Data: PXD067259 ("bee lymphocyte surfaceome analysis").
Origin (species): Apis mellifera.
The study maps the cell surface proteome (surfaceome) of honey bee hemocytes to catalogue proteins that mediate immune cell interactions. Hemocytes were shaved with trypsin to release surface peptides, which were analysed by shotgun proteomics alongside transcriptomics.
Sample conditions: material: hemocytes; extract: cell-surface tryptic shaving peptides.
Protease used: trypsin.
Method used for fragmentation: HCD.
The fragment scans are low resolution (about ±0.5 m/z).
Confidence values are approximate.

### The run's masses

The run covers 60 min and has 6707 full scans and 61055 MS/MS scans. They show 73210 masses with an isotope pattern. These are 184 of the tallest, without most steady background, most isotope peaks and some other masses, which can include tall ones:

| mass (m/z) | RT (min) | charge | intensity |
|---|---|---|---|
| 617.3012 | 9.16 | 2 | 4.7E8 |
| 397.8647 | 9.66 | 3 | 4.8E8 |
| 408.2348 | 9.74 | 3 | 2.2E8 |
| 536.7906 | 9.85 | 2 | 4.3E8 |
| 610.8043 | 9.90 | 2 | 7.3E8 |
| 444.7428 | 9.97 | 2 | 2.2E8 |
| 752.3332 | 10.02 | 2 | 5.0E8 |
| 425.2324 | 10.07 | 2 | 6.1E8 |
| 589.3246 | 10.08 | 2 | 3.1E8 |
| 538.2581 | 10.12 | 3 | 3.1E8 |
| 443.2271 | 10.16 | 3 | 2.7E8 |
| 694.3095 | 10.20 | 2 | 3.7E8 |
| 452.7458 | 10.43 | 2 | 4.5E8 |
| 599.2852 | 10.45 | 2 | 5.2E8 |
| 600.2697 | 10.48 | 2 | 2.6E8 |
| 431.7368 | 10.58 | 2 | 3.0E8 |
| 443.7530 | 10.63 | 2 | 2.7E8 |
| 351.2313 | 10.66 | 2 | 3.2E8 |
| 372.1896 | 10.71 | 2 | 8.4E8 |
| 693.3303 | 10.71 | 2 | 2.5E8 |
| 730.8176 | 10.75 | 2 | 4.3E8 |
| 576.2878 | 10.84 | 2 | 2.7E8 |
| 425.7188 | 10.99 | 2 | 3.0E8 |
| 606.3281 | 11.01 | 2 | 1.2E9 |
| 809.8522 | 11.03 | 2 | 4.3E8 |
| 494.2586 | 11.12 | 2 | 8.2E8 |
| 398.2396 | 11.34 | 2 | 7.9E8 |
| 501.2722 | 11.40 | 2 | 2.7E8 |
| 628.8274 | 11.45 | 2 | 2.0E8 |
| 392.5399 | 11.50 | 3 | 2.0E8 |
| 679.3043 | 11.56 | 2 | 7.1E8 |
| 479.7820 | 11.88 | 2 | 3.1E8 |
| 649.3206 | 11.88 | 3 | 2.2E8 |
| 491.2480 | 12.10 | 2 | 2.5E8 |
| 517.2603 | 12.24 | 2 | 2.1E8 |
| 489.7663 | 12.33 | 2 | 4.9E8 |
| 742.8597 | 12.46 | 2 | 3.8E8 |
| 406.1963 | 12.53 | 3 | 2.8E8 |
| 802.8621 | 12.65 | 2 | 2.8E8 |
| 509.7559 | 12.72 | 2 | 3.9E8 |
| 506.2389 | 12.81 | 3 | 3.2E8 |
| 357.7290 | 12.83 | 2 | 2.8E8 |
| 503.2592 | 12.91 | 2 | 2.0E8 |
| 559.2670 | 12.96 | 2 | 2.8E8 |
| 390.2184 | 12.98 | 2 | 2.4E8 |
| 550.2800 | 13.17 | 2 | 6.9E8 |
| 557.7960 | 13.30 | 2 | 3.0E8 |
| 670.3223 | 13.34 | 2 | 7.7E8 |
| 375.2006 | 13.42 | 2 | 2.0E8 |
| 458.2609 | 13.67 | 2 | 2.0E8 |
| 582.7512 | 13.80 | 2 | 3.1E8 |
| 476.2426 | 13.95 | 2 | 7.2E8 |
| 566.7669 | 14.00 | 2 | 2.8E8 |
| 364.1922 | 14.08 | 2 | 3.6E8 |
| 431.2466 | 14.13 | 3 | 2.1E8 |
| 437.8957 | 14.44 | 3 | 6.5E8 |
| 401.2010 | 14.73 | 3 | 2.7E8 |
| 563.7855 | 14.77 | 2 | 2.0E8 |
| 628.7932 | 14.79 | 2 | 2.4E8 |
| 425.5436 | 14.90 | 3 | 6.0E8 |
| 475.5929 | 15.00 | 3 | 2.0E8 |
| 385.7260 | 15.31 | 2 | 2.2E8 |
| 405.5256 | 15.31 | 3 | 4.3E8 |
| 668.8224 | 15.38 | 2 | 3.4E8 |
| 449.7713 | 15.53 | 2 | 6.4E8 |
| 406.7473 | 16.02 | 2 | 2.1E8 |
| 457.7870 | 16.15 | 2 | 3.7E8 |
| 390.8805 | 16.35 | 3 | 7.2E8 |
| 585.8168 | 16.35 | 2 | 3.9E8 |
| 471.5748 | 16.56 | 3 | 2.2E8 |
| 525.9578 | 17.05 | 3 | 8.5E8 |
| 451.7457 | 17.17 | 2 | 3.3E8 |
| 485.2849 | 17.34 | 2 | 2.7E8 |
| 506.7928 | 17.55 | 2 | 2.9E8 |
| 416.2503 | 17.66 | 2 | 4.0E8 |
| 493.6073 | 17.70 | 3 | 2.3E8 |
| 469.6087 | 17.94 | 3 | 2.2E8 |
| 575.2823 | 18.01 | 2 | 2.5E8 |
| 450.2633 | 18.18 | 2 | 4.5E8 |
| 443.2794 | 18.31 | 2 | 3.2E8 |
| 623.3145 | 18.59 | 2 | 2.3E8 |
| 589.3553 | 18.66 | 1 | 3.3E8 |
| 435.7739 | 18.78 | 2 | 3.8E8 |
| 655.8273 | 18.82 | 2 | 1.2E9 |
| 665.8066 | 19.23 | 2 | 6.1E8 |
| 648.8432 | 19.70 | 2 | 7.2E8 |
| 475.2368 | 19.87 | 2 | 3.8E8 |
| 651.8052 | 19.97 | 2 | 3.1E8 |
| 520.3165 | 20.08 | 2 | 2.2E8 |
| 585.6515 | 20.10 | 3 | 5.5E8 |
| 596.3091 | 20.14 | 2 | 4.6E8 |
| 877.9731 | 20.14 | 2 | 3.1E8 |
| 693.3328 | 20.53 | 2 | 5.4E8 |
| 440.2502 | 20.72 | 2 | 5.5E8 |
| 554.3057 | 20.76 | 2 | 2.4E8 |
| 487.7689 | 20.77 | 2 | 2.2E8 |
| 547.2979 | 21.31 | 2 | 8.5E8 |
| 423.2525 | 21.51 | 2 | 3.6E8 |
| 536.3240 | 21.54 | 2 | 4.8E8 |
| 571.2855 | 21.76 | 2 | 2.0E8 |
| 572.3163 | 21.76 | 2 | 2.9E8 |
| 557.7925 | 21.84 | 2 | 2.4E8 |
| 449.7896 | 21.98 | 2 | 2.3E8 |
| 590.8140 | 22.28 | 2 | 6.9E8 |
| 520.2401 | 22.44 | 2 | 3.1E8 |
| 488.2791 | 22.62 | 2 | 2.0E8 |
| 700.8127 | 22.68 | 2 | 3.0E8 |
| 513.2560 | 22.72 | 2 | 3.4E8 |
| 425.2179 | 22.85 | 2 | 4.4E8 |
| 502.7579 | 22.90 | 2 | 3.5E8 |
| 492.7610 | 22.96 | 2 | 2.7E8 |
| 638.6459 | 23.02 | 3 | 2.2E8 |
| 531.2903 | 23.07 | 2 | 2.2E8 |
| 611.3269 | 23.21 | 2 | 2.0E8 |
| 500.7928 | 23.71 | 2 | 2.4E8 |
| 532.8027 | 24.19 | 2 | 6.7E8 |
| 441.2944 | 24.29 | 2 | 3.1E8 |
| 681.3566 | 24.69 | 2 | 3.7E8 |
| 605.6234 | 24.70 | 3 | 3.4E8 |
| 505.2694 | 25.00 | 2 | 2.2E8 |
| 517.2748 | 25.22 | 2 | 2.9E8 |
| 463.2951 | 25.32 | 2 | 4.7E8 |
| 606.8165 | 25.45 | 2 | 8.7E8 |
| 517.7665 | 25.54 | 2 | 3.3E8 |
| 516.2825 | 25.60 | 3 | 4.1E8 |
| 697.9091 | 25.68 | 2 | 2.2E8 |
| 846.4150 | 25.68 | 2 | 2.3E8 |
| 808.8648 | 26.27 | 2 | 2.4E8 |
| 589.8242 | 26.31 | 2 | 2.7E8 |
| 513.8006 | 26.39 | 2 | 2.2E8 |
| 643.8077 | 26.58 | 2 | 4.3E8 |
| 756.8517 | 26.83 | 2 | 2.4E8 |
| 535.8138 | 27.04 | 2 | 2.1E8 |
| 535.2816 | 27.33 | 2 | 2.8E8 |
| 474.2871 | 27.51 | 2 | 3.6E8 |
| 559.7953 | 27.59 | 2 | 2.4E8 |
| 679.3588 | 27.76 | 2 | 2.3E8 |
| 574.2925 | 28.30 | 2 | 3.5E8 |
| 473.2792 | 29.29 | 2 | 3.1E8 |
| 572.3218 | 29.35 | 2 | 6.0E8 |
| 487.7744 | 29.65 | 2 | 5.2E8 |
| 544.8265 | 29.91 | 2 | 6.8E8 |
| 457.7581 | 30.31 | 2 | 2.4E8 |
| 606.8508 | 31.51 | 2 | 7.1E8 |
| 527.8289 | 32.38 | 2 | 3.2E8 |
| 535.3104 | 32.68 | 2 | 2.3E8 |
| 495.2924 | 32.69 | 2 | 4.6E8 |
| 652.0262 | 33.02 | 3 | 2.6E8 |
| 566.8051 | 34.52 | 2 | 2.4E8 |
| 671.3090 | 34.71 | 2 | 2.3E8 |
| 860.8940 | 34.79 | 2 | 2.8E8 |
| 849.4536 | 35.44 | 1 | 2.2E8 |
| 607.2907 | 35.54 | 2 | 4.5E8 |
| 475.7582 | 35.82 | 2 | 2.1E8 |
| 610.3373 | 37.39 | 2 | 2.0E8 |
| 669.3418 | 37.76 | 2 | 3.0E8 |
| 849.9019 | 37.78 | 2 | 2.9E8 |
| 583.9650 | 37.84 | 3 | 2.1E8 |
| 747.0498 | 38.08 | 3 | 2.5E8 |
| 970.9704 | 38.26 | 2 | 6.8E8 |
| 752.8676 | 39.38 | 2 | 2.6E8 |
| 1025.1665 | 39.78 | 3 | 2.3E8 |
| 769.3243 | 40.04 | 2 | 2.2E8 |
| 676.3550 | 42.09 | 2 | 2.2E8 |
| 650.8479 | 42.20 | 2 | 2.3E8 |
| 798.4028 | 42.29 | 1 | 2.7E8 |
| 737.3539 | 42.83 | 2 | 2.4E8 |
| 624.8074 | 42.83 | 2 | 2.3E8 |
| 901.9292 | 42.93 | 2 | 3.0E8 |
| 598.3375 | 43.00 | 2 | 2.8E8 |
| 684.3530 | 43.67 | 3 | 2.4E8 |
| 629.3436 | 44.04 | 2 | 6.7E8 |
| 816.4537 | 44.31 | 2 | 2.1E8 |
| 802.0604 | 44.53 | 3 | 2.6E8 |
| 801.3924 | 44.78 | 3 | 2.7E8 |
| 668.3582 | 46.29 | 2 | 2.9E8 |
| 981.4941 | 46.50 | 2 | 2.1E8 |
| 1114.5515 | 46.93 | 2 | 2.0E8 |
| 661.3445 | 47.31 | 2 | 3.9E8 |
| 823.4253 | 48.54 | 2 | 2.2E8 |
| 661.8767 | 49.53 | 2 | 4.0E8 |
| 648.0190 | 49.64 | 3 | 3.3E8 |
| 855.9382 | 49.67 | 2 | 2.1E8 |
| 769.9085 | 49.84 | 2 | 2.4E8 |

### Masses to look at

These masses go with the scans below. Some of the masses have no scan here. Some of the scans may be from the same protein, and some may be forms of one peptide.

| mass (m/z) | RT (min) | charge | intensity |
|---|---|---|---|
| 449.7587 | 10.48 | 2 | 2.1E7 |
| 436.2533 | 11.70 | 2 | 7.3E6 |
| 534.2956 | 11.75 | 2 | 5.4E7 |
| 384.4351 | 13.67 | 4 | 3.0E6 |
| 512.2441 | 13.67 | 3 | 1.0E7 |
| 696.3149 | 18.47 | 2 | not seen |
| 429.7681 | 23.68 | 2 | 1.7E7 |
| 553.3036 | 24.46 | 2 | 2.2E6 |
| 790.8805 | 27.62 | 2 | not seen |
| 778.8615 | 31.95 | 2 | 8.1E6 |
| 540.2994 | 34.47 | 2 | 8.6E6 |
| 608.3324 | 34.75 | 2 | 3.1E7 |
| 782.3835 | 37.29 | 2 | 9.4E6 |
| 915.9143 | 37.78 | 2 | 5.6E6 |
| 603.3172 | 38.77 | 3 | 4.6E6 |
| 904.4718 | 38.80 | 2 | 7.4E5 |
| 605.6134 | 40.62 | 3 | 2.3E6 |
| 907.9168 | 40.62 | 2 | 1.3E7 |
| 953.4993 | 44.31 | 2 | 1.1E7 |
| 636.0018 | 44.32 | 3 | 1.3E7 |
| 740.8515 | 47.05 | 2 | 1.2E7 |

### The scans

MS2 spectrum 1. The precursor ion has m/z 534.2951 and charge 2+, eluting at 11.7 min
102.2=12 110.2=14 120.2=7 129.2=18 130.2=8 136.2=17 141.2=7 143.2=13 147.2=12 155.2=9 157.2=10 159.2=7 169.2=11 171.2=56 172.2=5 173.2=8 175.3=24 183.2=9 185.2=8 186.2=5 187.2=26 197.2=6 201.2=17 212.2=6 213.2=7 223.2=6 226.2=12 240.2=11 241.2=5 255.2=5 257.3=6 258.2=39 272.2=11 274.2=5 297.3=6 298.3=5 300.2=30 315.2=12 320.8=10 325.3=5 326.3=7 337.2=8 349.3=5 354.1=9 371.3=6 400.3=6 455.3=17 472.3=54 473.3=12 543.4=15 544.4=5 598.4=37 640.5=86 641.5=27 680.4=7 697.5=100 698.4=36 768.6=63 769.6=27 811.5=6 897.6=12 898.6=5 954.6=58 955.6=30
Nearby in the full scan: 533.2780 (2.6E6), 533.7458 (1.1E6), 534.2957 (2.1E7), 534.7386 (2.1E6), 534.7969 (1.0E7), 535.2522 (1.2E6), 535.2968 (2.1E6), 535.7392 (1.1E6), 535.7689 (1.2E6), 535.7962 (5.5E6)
Call: IGEAGPAPTVR - almost certain
Identified fragments: a2 (143.2); y1-H2O (157.2); b2 (171.2); y1 (175.3); y2-NH3 (257.3); a3 (272.2); y2 (274.2); b3 (300.2); y6++ (320.8); y7++ (349.3); b4 (371.3); a5 (400.3); y4-NH3 (455.3); y4 (472.3); y4 isotope (473.3); y5 (543.4); y5 isotope (544.4); y6 (640.5); y6 isotope (641.5); y7-NH3 (680.4); y7 (697.5); y7 isotope (698.4); y8 (768.6); y8 isotope (769.6); y9 (897.6); y9 isotope (898.6); y10 (954.6); y10 isotope (955.6)

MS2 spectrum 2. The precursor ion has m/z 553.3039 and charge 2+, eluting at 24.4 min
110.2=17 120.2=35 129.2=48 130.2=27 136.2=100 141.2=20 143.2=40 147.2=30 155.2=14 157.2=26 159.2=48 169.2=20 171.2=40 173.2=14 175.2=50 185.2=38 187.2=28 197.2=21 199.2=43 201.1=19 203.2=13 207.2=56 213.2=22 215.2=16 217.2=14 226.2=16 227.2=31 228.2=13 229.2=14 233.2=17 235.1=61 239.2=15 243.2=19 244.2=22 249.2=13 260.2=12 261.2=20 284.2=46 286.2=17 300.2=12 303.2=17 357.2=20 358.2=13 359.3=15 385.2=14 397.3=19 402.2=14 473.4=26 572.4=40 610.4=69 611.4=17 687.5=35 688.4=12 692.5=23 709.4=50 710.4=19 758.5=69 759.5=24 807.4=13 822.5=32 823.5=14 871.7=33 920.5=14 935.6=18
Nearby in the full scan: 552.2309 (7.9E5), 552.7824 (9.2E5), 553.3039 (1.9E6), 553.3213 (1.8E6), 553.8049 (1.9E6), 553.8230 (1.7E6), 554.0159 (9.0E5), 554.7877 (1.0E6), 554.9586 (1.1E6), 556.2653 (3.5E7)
Call: YAIADVAVGAR - almost certain
Identified fragments: y1-H2O (157.2); y1 (175.2); a2 (207.2); b2-H2O (217.2); y2-NH3 (229.2); b2 (235.1); y3-NH3 (286.2); y3 (303.2); y4 (402.2); y5 (473.4); y6 (572.4); y7 (687.5); y7 isotope (688.4); y8 (758.5); y8 isotope (759.5); y9 (871.7)

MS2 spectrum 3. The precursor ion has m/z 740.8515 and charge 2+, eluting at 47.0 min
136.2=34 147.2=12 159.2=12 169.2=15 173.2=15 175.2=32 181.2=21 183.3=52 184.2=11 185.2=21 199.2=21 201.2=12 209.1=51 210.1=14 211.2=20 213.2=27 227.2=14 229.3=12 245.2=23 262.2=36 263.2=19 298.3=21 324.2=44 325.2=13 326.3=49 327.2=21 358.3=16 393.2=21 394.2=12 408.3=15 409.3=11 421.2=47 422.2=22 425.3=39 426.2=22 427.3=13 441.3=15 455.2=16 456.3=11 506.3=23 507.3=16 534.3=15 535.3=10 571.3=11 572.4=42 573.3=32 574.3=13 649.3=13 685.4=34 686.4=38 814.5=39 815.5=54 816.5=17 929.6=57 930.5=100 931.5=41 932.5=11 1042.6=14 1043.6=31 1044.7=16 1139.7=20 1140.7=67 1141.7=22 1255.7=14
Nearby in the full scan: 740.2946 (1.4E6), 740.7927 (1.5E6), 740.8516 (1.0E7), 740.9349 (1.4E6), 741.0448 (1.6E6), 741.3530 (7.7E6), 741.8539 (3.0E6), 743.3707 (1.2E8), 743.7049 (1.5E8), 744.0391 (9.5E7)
Call: EPDPLDELFYSR - almost certain
Identified fragments: immonium Y (136.2); y1 (175.2); a2 (199.2); b2-H2O (209.1); b2 (227.2); y2-NH3 (245.2); y2 (262.2); b3-H2O (324.2); b4-H2O (421.2); y3 (425.3); b5-H2O (534.3); y4 (572.4); b6-H2O (649.3); y5 (685.4); y6 (814.5); y7 (929.6); y8 (1042.6); y9 (1139.7)

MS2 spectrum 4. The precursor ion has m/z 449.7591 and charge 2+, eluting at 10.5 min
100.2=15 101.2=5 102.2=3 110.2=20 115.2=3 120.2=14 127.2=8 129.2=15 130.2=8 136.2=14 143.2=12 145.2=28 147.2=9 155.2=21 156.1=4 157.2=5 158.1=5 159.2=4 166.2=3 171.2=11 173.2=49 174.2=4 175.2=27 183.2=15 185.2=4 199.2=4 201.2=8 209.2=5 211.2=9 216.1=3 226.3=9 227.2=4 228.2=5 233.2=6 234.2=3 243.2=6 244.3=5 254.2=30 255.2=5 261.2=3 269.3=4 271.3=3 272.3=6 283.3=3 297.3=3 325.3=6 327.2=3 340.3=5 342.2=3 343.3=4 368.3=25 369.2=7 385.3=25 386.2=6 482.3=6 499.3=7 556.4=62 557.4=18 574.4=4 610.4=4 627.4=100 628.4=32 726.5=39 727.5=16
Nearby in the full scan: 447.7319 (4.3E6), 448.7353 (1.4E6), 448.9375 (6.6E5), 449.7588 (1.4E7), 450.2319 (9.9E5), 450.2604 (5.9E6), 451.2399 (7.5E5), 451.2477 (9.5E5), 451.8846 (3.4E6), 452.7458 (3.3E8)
Call: ATVAGNPIR - almost certain
Identified fragments: a2 (145.2); b2-H2O (155.2); y1-H2O (157.2); y1-NH3 (158.1); b2 (173.2); y1 (175.2); b3-H2O (254.2); y2-NH3 (271.3); b3 (272.3); b4-H2O (325.3); b4 (343.3); y3-NH3 (368.3); y3-NH3 isotope (369.2); y3 (385.3); y3 isotope (386.2); y4-NH3 (482.3); y4 (499.3); y5 (556.4); y5 isotope (557.4); y6 (627.4); y6 isotope (628.4); y7 (726.5); y7 isotope (727.5)

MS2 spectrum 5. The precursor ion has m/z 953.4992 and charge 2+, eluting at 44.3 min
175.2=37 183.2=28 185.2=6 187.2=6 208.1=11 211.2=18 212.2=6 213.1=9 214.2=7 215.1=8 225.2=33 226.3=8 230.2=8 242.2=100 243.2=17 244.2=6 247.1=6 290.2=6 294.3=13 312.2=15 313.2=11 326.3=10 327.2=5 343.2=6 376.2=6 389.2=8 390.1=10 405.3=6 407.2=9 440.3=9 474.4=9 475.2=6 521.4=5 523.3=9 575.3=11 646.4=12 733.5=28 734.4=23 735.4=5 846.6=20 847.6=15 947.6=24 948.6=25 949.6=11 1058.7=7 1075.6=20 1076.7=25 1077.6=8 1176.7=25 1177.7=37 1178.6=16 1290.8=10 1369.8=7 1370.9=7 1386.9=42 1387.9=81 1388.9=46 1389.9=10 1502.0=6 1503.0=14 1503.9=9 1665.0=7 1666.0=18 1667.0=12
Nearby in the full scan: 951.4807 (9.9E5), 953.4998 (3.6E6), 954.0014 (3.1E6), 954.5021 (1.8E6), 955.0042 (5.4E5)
Call: LQYDPLTQTISATALDR - almost certain
Identified fragments: y1 (175.2); b2-NH3 (225.2); b2 (242.2); y2 (290.2); b3 (405.3); y4 (474.4); y5 (575.3); y6 (646.4); y7 (733.5); y8 (846.6); y9 (947.6); y10-NH3 (1058.7); y10 (1075.6); y11 (1176.7); y13-NH3 (1369.8); y13-NH3 isotope (1370.9); y13 (1386.9); y14 (1502.0); b14 (1503.9); y15 (1665.0)

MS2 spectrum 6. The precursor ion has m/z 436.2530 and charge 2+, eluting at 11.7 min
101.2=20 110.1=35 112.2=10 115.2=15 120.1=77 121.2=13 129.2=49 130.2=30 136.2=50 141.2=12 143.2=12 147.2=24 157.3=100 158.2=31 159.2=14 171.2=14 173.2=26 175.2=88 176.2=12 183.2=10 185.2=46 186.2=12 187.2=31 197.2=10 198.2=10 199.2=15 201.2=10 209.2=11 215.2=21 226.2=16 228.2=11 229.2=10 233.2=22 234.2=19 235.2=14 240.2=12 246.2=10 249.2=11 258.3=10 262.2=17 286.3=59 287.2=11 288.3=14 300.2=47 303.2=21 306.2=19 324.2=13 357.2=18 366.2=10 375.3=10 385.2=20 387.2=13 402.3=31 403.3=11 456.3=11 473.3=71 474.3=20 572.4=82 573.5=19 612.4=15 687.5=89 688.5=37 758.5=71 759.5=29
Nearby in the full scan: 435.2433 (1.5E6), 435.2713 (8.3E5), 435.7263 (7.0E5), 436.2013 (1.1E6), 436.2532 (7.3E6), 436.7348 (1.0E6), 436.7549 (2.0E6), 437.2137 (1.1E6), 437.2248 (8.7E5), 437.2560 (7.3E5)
Compared with scan 2, this peptide measures about 234.10 Da lighter. Recurring here: that scan's y1, y3, y4, y5, y6, y7 and y8.
Call: IADVAVGAR - almost certain
Identified fragments: a2 or y1-H2O (157.3); y1 (175.2); b2 (185.2); y2-H2O (228.2); y2 (246.2); b3 (300.2); y3 (303.2); y4 (402.3); y4 isotope (403.3); y5-NH3 (456.3); y5 (473.3); y5 isotope (474.3); y6 (572.4); y6 isotope (573.5); y7 (687.5); y7 isotope (688.5); y8 (758.5); y8 isotope (759.5)

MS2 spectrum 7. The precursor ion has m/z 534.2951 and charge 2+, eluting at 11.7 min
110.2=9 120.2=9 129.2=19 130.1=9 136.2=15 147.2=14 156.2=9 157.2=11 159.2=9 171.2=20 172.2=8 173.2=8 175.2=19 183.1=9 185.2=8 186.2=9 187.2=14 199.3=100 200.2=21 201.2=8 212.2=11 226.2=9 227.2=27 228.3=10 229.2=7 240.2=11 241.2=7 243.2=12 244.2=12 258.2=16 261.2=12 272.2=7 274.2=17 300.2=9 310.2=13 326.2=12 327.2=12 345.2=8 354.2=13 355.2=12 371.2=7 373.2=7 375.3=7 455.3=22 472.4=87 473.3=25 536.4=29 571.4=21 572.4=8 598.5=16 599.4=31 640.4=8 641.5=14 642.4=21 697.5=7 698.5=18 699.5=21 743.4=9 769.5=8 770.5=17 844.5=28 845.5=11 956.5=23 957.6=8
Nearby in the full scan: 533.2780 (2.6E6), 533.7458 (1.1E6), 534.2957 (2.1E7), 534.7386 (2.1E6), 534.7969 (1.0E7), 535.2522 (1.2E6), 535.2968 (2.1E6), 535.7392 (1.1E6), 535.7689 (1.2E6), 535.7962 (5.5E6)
The same precursor as scan 1 and at about the same time. The peaks in common include that scan's b2, b3, b4, y1, y2, y4, y6 and y7.
Call: IGEAGPAPTVR - almost certain
Identified fragments: y1-H2O (157.2); b2 (171.2); y1 (175.2); y2 (274.2); b3 (300.2); b4 (371.2); y3 (375.3); y4-NH3 (455.3); y4 (472.4); y4 isotope (473.3); y6 (640.4); y7 (697.5)

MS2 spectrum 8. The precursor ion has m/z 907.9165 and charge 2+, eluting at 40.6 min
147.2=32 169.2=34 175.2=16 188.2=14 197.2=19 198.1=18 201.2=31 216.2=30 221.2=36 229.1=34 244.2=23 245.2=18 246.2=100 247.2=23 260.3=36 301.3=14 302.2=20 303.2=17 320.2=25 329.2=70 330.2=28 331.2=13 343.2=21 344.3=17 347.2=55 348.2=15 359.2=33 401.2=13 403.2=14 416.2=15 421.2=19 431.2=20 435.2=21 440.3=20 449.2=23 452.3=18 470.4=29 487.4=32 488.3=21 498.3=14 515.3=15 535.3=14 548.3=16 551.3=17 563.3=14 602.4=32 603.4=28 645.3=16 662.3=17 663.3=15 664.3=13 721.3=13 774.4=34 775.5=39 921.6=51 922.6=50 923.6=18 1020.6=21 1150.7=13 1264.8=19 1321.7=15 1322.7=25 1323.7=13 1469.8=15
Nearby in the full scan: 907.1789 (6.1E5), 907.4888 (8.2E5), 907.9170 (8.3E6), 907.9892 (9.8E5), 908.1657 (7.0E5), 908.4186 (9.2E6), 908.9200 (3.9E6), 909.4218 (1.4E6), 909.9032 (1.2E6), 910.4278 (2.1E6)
Call: MNTFGDEVFGDDQVLK - almost certain
Identified fragments: y1 (147.2); b2-NH3 (229.1); b2 (246.2); y2 (260.3); b3-H2O (329.2); b3 (347.2); y3 (359.2); y4-NH3 (470.4); y4 (487.4); b5 (551.3); y5 (602.4); y7 (774.4); y8 (921.6); y9 (1020.6); y11 (1264.8); y12 (1321.7)

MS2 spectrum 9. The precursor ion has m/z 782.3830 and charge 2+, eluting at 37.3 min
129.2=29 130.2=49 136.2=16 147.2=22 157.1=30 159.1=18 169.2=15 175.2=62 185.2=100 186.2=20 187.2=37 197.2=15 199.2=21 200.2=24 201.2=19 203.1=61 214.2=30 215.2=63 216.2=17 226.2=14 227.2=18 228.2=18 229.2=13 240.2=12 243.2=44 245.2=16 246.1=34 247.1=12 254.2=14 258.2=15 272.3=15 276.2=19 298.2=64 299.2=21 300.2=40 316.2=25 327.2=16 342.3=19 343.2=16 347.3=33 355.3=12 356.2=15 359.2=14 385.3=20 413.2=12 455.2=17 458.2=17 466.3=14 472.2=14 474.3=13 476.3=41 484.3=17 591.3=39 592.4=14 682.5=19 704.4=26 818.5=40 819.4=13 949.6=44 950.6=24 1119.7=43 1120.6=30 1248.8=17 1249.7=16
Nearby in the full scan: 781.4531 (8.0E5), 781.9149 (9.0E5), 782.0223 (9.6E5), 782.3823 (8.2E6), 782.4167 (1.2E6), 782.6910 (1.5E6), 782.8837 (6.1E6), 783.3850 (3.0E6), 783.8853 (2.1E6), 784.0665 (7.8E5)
Call: TTLEGLMNIDEAEK - almost certain
Identified fragments: y1-H2O (129.2); y1-NH3 (130.2); y1 (147.2); a2 (175.2); b2-H2O (185.2); b2 (203.1); y2-H2O (258.2); y2 (276.2); b3-H2O (298.2); b3 (316.2); y3 (347.3); a5 (474.3); y4 (476.3); b5-H2O (484.3); y5 (591.3); y5 isotope (592.4); y6 (704.4); y7 (818.5); y7 isotope (819.4); y8 (949.6); y8 isotope (950.6); y10 (1119.7); y10 isotope (1120.6); y11 (1248.8); y11 isotope (1249.7)

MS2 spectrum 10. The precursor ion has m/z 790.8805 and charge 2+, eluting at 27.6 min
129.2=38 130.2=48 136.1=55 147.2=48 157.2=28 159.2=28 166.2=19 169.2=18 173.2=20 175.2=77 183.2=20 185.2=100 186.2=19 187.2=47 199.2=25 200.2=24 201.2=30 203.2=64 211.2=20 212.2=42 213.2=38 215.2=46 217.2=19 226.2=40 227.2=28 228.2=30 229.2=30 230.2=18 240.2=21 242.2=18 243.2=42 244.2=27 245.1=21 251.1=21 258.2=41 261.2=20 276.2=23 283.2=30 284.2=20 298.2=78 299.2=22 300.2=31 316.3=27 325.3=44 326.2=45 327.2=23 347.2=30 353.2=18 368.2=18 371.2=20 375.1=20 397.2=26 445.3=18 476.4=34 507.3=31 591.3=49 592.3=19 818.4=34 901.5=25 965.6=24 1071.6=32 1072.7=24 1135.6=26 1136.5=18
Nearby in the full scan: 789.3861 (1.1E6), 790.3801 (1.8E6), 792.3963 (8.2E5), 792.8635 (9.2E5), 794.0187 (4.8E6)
Call: TTLEGLM[Oxidation]NIDEAEK as its M+1 isotope - almost certain
Identified fragments: y1-H2O (129.2); y1 (147.2); a2 (175.2); b2-H2O (185.2); b2 (203.2); y2 (276.2); b3-H2O (298.2); b3 (316.3); y3 (347.2); b4 (445.3); y4 (476.4); y5 (591.3); y5 isotope (592.3); y7 (818.4); y8 (965.6); y10 (1135.6); y10 isotope (1136.5)

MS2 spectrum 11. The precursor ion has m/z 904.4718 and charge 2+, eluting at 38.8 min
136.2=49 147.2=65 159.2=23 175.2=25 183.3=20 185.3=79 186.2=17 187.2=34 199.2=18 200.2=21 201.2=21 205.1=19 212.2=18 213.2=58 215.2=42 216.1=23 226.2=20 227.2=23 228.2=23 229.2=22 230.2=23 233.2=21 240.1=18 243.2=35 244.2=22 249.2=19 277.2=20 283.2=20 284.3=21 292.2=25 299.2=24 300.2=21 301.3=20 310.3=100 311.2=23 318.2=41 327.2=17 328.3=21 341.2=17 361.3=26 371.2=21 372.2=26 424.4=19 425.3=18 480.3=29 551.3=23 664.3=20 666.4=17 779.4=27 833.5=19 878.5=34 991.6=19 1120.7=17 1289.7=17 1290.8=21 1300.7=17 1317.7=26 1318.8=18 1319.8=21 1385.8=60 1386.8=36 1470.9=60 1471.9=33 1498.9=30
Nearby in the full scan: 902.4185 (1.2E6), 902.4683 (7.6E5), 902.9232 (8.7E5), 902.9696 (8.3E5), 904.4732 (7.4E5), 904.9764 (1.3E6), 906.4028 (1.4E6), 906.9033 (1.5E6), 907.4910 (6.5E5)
Call: VLFESPRPESWGIYK - almost certain
Identified fragments: immonium Y (136.2); y1 (147.2); immonium W (159.2); a2 (185.3); b2 (213.2); y2-H2O (292.2); y2 (310.3); y4 (480.3); y5 (666.4); a11 (1300.7); y11 (1319.8); b12 (1385.8); b12 isotope (1386.8); b13 (1498.9)

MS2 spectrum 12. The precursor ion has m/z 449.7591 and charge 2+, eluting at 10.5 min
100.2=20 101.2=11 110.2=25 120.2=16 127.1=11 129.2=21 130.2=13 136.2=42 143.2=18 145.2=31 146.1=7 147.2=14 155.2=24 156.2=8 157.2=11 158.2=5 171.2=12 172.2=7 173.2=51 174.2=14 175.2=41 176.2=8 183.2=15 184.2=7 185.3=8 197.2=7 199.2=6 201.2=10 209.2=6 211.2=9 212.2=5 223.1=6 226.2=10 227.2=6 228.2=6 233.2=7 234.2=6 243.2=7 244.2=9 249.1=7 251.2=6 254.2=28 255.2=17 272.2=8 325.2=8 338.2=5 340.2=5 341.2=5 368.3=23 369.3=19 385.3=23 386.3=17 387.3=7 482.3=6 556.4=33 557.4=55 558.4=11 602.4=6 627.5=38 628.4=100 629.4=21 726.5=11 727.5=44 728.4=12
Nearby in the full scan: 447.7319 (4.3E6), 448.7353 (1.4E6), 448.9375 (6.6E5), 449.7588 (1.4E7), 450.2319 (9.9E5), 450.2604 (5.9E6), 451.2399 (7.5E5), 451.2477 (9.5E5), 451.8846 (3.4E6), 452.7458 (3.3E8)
Same precursor as scan 4 and at about the same time. Shared peaks include that scan's b2, b3, y1, y3, y5, y6 and y7.
Call: ATVAGNPIR - almost certain
Identified fragments: a2 (145.2); b2-H2O (155.2); y1-H2O (157.2); b2 (173.2); y1 (175.2); a3 (244.2); b3-H2O (254.2); b3 (272.2); b4-H2O (325.2); y3-NH3 (368.3); y3 (385.3); y4-NH3 (482.3); y5 (556.4); y6 (627.5); y7 (726.5)

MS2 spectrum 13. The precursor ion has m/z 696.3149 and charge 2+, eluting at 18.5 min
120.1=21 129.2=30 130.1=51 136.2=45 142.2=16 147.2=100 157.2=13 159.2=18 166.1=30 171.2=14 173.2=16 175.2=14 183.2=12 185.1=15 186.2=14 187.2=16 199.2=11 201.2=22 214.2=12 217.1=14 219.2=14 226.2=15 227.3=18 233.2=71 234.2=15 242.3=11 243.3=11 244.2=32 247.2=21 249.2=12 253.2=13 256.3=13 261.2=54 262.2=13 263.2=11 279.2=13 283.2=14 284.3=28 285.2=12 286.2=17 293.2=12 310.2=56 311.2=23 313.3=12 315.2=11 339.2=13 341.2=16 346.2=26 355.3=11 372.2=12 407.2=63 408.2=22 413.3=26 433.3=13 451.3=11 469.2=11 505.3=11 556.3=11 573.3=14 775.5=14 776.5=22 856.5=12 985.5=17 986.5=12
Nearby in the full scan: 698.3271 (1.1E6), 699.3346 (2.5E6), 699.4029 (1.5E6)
Call: KNENSPWEPYQ - almost certain
Identified fragments: y1-H2O (129.2); y1-NH3 (130.1); immonium Y (136.2); y1 (147.2); immonium W (159.2); b2-NH3 (226.2); b2 (243.3); y2-NH3 (293.2); y2 (310.2); b3-NH3 (355.3); b3 (372.2); y3 (407.2); y3 isotope (408.2); b4-NH3 (469.2); b5-NH3 (556.3); b5 (573.3); b7 (856.5); b8 (985.5); b8 isotope (986.5)

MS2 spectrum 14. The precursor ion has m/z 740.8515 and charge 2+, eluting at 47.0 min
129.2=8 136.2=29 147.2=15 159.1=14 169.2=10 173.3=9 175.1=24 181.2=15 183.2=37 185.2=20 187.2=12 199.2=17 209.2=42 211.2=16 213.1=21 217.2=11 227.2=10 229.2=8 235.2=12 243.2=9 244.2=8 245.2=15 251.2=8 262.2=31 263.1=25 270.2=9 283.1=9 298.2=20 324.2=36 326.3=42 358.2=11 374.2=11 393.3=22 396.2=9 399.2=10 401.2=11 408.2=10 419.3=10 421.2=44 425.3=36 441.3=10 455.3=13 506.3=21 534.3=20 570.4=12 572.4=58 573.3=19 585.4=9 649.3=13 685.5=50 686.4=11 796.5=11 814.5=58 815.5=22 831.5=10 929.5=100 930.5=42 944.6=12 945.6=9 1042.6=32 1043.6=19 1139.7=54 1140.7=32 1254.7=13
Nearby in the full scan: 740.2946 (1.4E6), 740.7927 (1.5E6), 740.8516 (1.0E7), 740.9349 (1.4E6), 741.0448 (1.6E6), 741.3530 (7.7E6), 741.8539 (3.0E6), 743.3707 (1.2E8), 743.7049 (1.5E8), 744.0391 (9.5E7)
The same precursor as scan 3 and at about the same time. The peaks in common include scan 3's y2, y3, y4, y5, y6, y7, y8 and y9.
Call: EPDPLDELFYSR - almost certain
Identified fragments: immonium Y (136.2); y1 (175.1); a2 (199.2); b2-H2O (209.2); b2 (227.2); y2-NH3 (245.2); y2 (262.2); b3-H2O (324.2); y3-NH3 (408.2); b4-H2O (421.2); y3 (425.3); b5-H2O (534.3); y9++ (570.4); y4 (572.4); y4 isotope (573.3); b6-H2O (649.3); y5 (685.5); y5 isotope (686.4); y6-H2O or b7 (796.5); y6 (814.5); y6 isotope (815.5); y7 (929.5); y7 isotope (930.5); y8 (1042.6); y8 isotope (1043.6); y9 (1139.7); y9 isotope (1140.7); y10 (1254.7)

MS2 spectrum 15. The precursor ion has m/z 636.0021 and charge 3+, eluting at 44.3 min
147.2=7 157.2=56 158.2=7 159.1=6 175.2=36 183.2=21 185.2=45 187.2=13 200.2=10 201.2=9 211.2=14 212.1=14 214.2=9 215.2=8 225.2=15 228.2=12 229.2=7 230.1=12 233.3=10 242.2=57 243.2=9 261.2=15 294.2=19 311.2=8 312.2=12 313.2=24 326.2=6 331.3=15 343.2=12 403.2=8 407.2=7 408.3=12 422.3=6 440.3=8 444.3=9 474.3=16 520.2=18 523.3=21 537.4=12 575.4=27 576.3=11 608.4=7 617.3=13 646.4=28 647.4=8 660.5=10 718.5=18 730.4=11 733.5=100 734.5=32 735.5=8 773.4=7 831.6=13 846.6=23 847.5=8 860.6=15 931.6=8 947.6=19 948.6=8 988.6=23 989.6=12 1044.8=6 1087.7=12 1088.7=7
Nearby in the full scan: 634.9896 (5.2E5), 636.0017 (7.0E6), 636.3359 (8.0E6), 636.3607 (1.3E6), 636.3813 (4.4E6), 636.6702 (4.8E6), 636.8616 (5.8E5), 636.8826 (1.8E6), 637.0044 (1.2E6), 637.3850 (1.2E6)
The same neutral mass as scan 5, in a different charge state and at about the same time. Recurring here: that scan's b2, y1, y4, y5, y6, y7, y8 and y9.
Call: LQYDPLTQTISATALDR - almost certain
Identified fragments: y1-H2O (157.2); y1 (175.2); a2 (214.2); b2-NH3 (225.2); b2 (242.2); y3 (403.2); y4 (474.3); b4 (520.2); y5 (575.4); y5 isotope (576.3); b5 (617.3); y6 (646.4); y6 isotope (647.4); b6 (730.4); y7 (733.5); y7 isotope (734.5); b7 (831.6); y8 (846.6); y8 isotope (847.5); y9 (947.6); y9 isotope (948.6)

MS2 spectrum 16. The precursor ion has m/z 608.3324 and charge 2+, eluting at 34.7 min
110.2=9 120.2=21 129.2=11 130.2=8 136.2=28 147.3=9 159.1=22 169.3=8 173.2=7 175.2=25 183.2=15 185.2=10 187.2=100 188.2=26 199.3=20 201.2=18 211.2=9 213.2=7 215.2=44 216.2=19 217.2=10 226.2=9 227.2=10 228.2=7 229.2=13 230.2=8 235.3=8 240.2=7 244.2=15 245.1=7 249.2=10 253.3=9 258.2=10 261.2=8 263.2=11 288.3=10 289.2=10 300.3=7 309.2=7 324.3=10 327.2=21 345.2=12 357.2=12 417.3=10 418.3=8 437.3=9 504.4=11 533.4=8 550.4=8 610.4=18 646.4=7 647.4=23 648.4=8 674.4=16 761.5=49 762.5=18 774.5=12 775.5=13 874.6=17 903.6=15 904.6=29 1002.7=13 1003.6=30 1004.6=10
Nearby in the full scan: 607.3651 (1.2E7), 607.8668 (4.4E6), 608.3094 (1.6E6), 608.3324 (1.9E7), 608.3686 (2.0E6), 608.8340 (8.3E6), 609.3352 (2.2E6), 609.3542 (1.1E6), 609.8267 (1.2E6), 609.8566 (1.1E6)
Call: TLVEQLDELR - highly likely
Identified fragments: y1 (175.2); a2 (187.2); b2 (215.2); y2 (288.3); y3 (417.3)

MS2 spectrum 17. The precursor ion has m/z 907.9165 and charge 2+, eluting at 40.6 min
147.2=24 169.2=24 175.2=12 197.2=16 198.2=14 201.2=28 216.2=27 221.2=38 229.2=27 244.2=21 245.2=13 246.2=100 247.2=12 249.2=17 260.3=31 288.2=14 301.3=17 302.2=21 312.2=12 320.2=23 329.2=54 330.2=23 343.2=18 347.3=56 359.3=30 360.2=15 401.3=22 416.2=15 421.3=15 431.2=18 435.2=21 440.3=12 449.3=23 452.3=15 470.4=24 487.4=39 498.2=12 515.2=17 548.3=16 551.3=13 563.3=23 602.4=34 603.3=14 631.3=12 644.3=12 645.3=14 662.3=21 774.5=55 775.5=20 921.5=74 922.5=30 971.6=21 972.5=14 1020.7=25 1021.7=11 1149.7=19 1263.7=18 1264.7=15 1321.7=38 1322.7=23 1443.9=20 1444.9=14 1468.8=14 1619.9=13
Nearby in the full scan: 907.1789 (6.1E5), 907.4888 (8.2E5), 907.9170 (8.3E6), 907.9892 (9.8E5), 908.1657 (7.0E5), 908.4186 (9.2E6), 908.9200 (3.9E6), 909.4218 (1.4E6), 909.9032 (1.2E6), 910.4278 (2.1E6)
Same precursor as scan 8 and at about the same time. Shared peaks include scan 8's y3, y4, y5, y7, y8, y9, y11 and y12.
Call: MNTFGDEVFGDDQVLK - almost certain
Identified fragments: y1 (147.2); b2-NH3 (229.2); b2 (246.2); y2 (260.3); b3-H2O (329.2); b3 (347.3); y3 (359.3); y4-NH3 (470.4); y4 (487.4); b5 (551.3); y5 (602.4); y5 isotope (603.3); y7 (774.5); y7 isotope (775.5); y8 (921.5); y8 isotope (922.5); y9 (1020.7); y9 isotope (1021.7); y10 (1149.7); y11 (1264.7); y12 (1321.7); y12 isotope (1322.7); y13 (1468.8)

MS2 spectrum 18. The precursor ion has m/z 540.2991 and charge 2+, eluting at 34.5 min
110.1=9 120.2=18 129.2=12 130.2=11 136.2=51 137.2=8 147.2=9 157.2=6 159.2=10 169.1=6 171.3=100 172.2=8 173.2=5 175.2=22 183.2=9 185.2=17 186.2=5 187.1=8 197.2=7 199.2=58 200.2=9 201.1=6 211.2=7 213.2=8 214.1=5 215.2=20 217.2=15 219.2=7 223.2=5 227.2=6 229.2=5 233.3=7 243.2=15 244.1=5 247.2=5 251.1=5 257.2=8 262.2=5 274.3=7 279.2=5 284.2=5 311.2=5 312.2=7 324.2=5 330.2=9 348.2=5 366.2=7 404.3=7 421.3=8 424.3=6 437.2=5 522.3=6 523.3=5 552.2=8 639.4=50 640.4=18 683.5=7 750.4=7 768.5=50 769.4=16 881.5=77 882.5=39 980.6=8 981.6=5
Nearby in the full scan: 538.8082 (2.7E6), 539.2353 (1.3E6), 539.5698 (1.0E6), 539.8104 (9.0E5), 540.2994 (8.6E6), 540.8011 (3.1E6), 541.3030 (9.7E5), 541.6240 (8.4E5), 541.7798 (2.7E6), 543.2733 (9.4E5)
Call: VVIESMFVR - almost certain
Identified fragments: immonium F (120.2); y1-H2O (157.2); a2 (171.3); y1 (175.2); b2 (199.2); y2-NH3 (257.2); y2 (274.3); y3-NH3 (404.3); y3 (421.3); y4 (552.2); y5 (639.4); y5 isotope (640.4); y6-H2O (750.4); y6 (768.5); y6 isotope (769.4); y7 (881.5); y7 isotope (882.5); y8 (980.6); y8 isotope (981.6)

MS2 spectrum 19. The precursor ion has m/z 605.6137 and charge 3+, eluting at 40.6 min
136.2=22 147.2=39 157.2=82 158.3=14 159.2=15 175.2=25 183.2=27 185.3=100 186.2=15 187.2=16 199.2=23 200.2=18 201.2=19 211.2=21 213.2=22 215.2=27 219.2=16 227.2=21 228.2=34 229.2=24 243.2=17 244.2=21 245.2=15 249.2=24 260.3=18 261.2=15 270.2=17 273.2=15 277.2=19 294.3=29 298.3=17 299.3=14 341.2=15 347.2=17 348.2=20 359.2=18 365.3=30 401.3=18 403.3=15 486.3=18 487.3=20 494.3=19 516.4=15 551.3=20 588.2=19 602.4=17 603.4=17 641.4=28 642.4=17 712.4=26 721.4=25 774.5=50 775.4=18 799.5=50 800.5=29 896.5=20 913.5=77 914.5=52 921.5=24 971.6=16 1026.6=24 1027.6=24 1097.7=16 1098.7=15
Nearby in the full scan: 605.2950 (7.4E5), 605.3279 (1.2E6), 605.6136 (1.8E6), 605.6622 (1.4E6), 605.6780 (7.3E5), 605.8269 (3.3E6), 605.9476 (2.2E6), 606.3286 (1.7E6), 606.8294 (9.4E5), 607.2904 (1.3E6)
The same neutral mass as scan 8, in a different charge state and at about the same time. Shared peaks include scan 8's b3, b5, y1, y2, y4, y5, y7 and y8.
Call: MNTFGDEVFGDDQVLK - almost certain
Identified fragments: y1 (147.2); b2-H2O (228.2); y2-NH3 (243.2); y2 (260.3); b3 (347.2); y3 or y6++ (359.2); y4 (487.3); b4 (494.3); b5 (551.3); y5 (602.4); y7 (774.5); y7 isotope (775.4); y8 (921.5)

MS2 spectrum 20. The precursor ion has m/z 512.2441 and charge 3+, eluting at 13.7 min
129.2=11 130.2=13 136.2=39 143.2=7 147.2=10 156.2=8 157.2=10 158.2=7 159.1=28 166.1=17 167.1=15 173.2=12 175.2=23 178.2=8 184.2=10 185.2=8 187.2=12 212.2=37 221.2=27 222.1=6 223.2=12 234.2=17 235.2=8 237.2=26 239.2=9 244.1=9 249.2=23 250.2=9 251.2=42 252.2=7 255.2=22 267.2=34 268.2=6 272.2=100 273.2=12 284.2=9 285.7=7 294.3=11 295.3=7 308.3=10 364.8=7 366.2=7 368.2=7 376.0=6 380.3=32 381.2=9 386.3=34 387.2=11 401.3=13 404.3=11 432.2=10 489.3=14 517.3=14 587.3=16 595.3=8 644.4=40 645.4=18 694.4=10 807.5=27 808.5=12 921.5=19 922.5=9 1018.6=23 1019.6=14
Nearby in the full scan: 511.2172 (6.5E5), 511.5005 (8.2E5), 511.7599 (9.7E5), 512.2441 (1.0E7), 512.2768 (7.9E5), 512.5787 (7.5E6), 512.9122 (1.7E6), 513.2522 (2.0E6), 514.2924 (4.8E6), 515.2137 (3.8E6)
Call: LHEHPNYGWEPR - almost certain
Identified fragments: immonium Y (136.2); y1-H2O (157.2); immonium W (159.1); y1 (175.2); a2 (223.2); b2 (251.2); y2-NH3 (255.2); y2 (272.2); y4++ (294.3); b6++ (364.8); b3 (380.3); b3 isotope (381.2); y9+++ (386.3); y3 (401.3); y6++ (404.3); a4 (489.3); b4 (517.3); y4 (587.3); y5 (644.4); y5 isotope (645.4); y6 (807.5); y6 isotope (808.5); y7 (921.5); y7 isotope (922.5); y8 (1018.6); y8 isotope (1019.6)

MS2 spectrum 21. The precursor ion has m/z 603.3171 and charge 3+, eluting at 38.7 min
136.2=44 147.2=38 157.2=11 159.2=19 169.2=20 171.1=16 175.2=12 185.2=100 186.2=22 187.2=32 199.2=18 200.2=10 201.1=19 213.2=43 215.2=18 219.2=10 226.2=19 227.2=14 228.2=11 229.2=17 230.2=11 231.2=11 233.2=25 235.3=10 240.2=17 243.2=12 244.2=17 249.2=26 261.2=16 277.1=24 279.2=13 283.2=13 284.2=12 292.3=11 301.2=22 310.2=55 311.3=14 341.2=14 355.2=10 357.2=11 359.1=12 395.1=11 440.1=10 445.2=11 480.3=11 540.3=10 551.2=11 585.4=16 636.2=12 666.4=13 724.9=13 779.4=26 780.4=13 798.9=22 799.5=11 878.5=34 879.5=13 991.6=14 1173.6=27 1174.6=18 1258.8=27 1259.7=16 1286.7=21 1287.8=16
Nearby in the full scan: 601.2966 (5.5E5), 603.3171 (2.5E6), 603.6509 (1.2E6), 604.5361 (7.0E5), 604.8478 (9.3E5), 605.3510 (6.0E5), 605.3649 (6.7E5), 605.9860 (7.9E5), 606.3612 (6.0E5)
The same neutral mass as scan 11, at another charge and at about the same time. Shared peaks include that scan's b2, y1, y2, y4 and y5.
Call: VLFESPRPESWGIYK - highly likely
Identified fragments: immonium Y (136.2); y1 (147.2); immonium W (159.2); a2 (185.2); b2 (213.2); y2 (310.2); y4 (480.3); y5 (666.4); y12++ (724.9); y13++ (798.9)

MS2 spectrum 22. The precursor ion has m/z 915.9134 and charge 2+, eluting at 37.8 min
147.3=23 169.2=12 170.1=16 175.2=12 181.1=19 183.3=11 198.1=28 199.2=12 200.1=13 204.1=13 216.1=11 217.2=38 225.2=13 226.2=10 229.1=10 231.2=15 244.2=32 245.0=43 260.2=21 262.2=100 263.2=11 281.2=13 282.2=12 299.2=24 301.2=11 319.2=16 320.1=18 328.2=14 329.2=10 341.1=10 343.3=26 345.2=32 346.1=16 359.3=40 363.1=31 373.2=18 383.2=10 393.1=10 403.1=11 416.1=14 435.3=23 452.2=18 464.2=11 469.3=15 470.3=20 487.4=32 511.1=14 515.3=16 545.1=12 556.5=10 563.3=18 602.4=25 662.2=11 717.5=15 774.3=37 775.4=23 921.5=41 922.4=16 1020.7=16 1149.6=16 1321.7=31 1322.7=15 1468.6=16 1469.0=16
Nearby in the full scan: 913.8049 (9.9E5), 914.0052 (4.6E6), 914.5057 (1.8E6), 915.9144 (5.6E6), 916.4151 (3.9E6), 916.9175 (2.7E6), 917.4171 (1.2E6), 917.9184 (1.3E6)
Relative to scan 19, this peptide measures about 15.99 Da heavier. Recurring here: scan 19's y1, y2, y4, y5, y7 and y8. Shifted by that mass: scan 19's b3 to 363.1.
Call: M[Oxidation]NTFGDEVFGDDQVLK - almost certain
Identified fragments: y1 (147.3); b2-H2O (244.2); b2-NH3 (245.0); y2 (260.2); b2 (262.2); b3-H2O (345.2); y3 (359.3); b3 (363.1); y4-H2O (469.3); y4-NH3 (470.3); y4 (487.4); y5 (602.4); y6 (717.5); y7 (774.3); y7 isotope (775.4); y8 (921.5); y8 isotope (922.4); y9 (1020.7); y10 (1149.6); y12 (1321.7); y12 isotope (1322.7); y13 (1468.6)

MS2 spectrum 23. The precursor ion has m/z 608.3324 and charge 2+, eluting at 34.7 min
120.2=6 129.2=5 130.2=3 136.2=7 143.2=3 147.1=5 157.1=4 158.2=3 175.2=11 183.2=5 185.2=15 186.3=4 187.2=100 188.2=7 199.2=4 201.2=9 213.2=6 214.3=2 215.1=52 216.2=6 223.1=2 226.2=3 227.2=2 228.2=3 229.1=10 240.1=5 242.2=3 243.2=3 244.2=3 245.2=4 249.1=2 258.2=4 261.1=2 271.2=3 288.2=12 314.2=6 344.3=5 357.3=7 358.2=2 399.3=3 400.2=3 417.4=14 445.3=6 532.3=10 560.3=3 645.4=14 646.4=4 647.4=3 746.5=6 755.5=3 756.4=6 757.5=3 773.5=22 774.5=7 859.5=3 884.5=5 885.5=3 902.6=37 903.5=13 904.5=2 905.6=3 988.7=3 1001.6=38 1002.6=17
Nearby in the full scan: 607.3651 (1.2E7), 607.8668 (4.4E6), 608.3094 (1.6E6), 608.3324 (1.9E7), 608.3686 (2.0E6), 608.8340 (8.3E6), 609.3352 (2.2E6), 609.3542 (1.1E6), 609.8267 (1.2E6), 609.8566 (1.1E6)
The same precursor as scan 16 and at about the same time. The peaks in common include that scan's b2, y1, y2 and y3.
Call: TLVEQLDELR - almost certain
Identified fragments: y1-H2O (157.1); y1 (175.2); a2 (187.2); b2 (215.1); y2-NH3 (271.2); y2 (288.2); b3 (314.2); y3-H2O (399.3); y3 (417.4); y4 (532.3); y5 (645.4); y5 isotope (646.4); y6-H2O (755.5); y6 (773.5); y6 isotope (774.5); y7-H2O (884.5); y7 (902.6); y7 isotope (903.5); y8 (1001.6); y8 isotope (1002.6)

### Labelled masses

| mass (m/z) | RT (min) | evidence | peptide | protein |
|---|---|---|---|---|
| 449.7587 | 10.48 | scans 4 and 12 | ATVAGNPIR | Laminin subunit gamma-1 (A0A7M7MQZ9) |
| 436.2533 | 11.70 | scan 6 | IADVAVGAR | Laminin subunit gamma-1 (A0A7M7MQZ9) |
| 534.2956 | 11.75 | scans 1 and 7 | IGEAGPAPTVR | Laminin subunit gamma-1 (A0A7M7MQZ9) |
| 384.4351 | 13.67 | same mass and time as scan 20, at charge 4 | LHEHPNYGWEPR | Laminin subunit gamma-1 (A0A7M7MQZ9) |
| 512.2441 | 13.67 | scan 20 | LHEHPNYGWEPR | Laminin subunit gamma-1 (A0A7M7MQZ9) |
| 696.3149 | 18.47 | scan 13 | KNENSPWEPYQ | Laminin subunit gamma-1 (A0A7M7MQZ9) |
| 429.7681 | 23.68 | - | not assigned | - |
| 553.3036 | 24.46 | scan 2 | YAIADVAVGAR | Laminin subunit gamma-1 (A0A7M7MQZ9) |
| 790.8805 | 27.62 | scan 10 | TTLEGLM[Oxidation]NIDEAEK as its M+1 isotope | Laminin subunit gamma-1 (A0A7M7MQZ9) |
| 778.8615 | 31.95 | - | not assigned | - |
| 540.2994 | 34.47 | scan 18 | VVIESMFVR | Laminin subunit gamma-1 (A0A7M7MQZ9) |
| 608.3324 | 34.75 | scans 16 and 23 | TLVEQLDELR | Laminin subunit gamma-1 (A0A7M7MQZ9) |
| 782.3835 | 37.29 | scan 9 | TTLEGLMNIDEAEK | Laminin subunit gamma-1 (A0A7M7MQZ9) |
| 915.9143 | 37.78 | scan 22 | M[Oxidation]NTFGDEVFGDDQVLK | Laminin subunit gamma-1 (A0A7M7MQZ9) |
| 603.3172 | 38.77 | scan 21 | VLFESPRPESWGIYK | Laminin subunit gamma-1 (A0A7M7MQZ9) |
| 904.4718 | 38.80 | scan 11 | VLFESPRPESWGIYK | Laminin subunit gamma-1 (A0A7M7MQZ9) |
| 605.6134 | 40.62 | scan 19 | MNTFGDEVFGDDQVLK | Laminin subunit gamma-1 (A0A7M7MQZ9) |
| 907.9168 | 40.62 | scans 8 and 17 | MNTFGDEVFGDDQVLK | Laminin subunit gamma-1 (A0A7M7MQZ9) |
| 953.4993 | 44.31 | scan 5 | LQYDPLTQTISATALDR | Laminin subunit gamma-1 (A0A7M7MQZ9) |
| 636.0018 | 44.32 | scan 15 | LQYDPLTQTISATALDR | Laminin subunit gamma-1 (A0A7M7MQZ9) |
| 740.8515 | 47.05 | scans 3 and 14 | EPDPLDELFYSR | Laminin subunit gamma-1 (A0A7M7MQZ9) |

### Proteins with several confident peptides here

- Scans 1, 2, 3, 4, 5, 6, 7, 8, 9, 10, 11, 12, 13, 14, 15, 16, 17, 18, 19, 20, 21, 22 and 23: 13 peptides of Laminin subunit gamma-1 (LOC409474, A0A7M7MQZ9). These scans cover residues 23-34, 149-163, 165-175, 254-269, 273-283, 518-526, 533-558, 587-597, 632-643, 1103-1112 and 1135-1148 of its 1621 residues.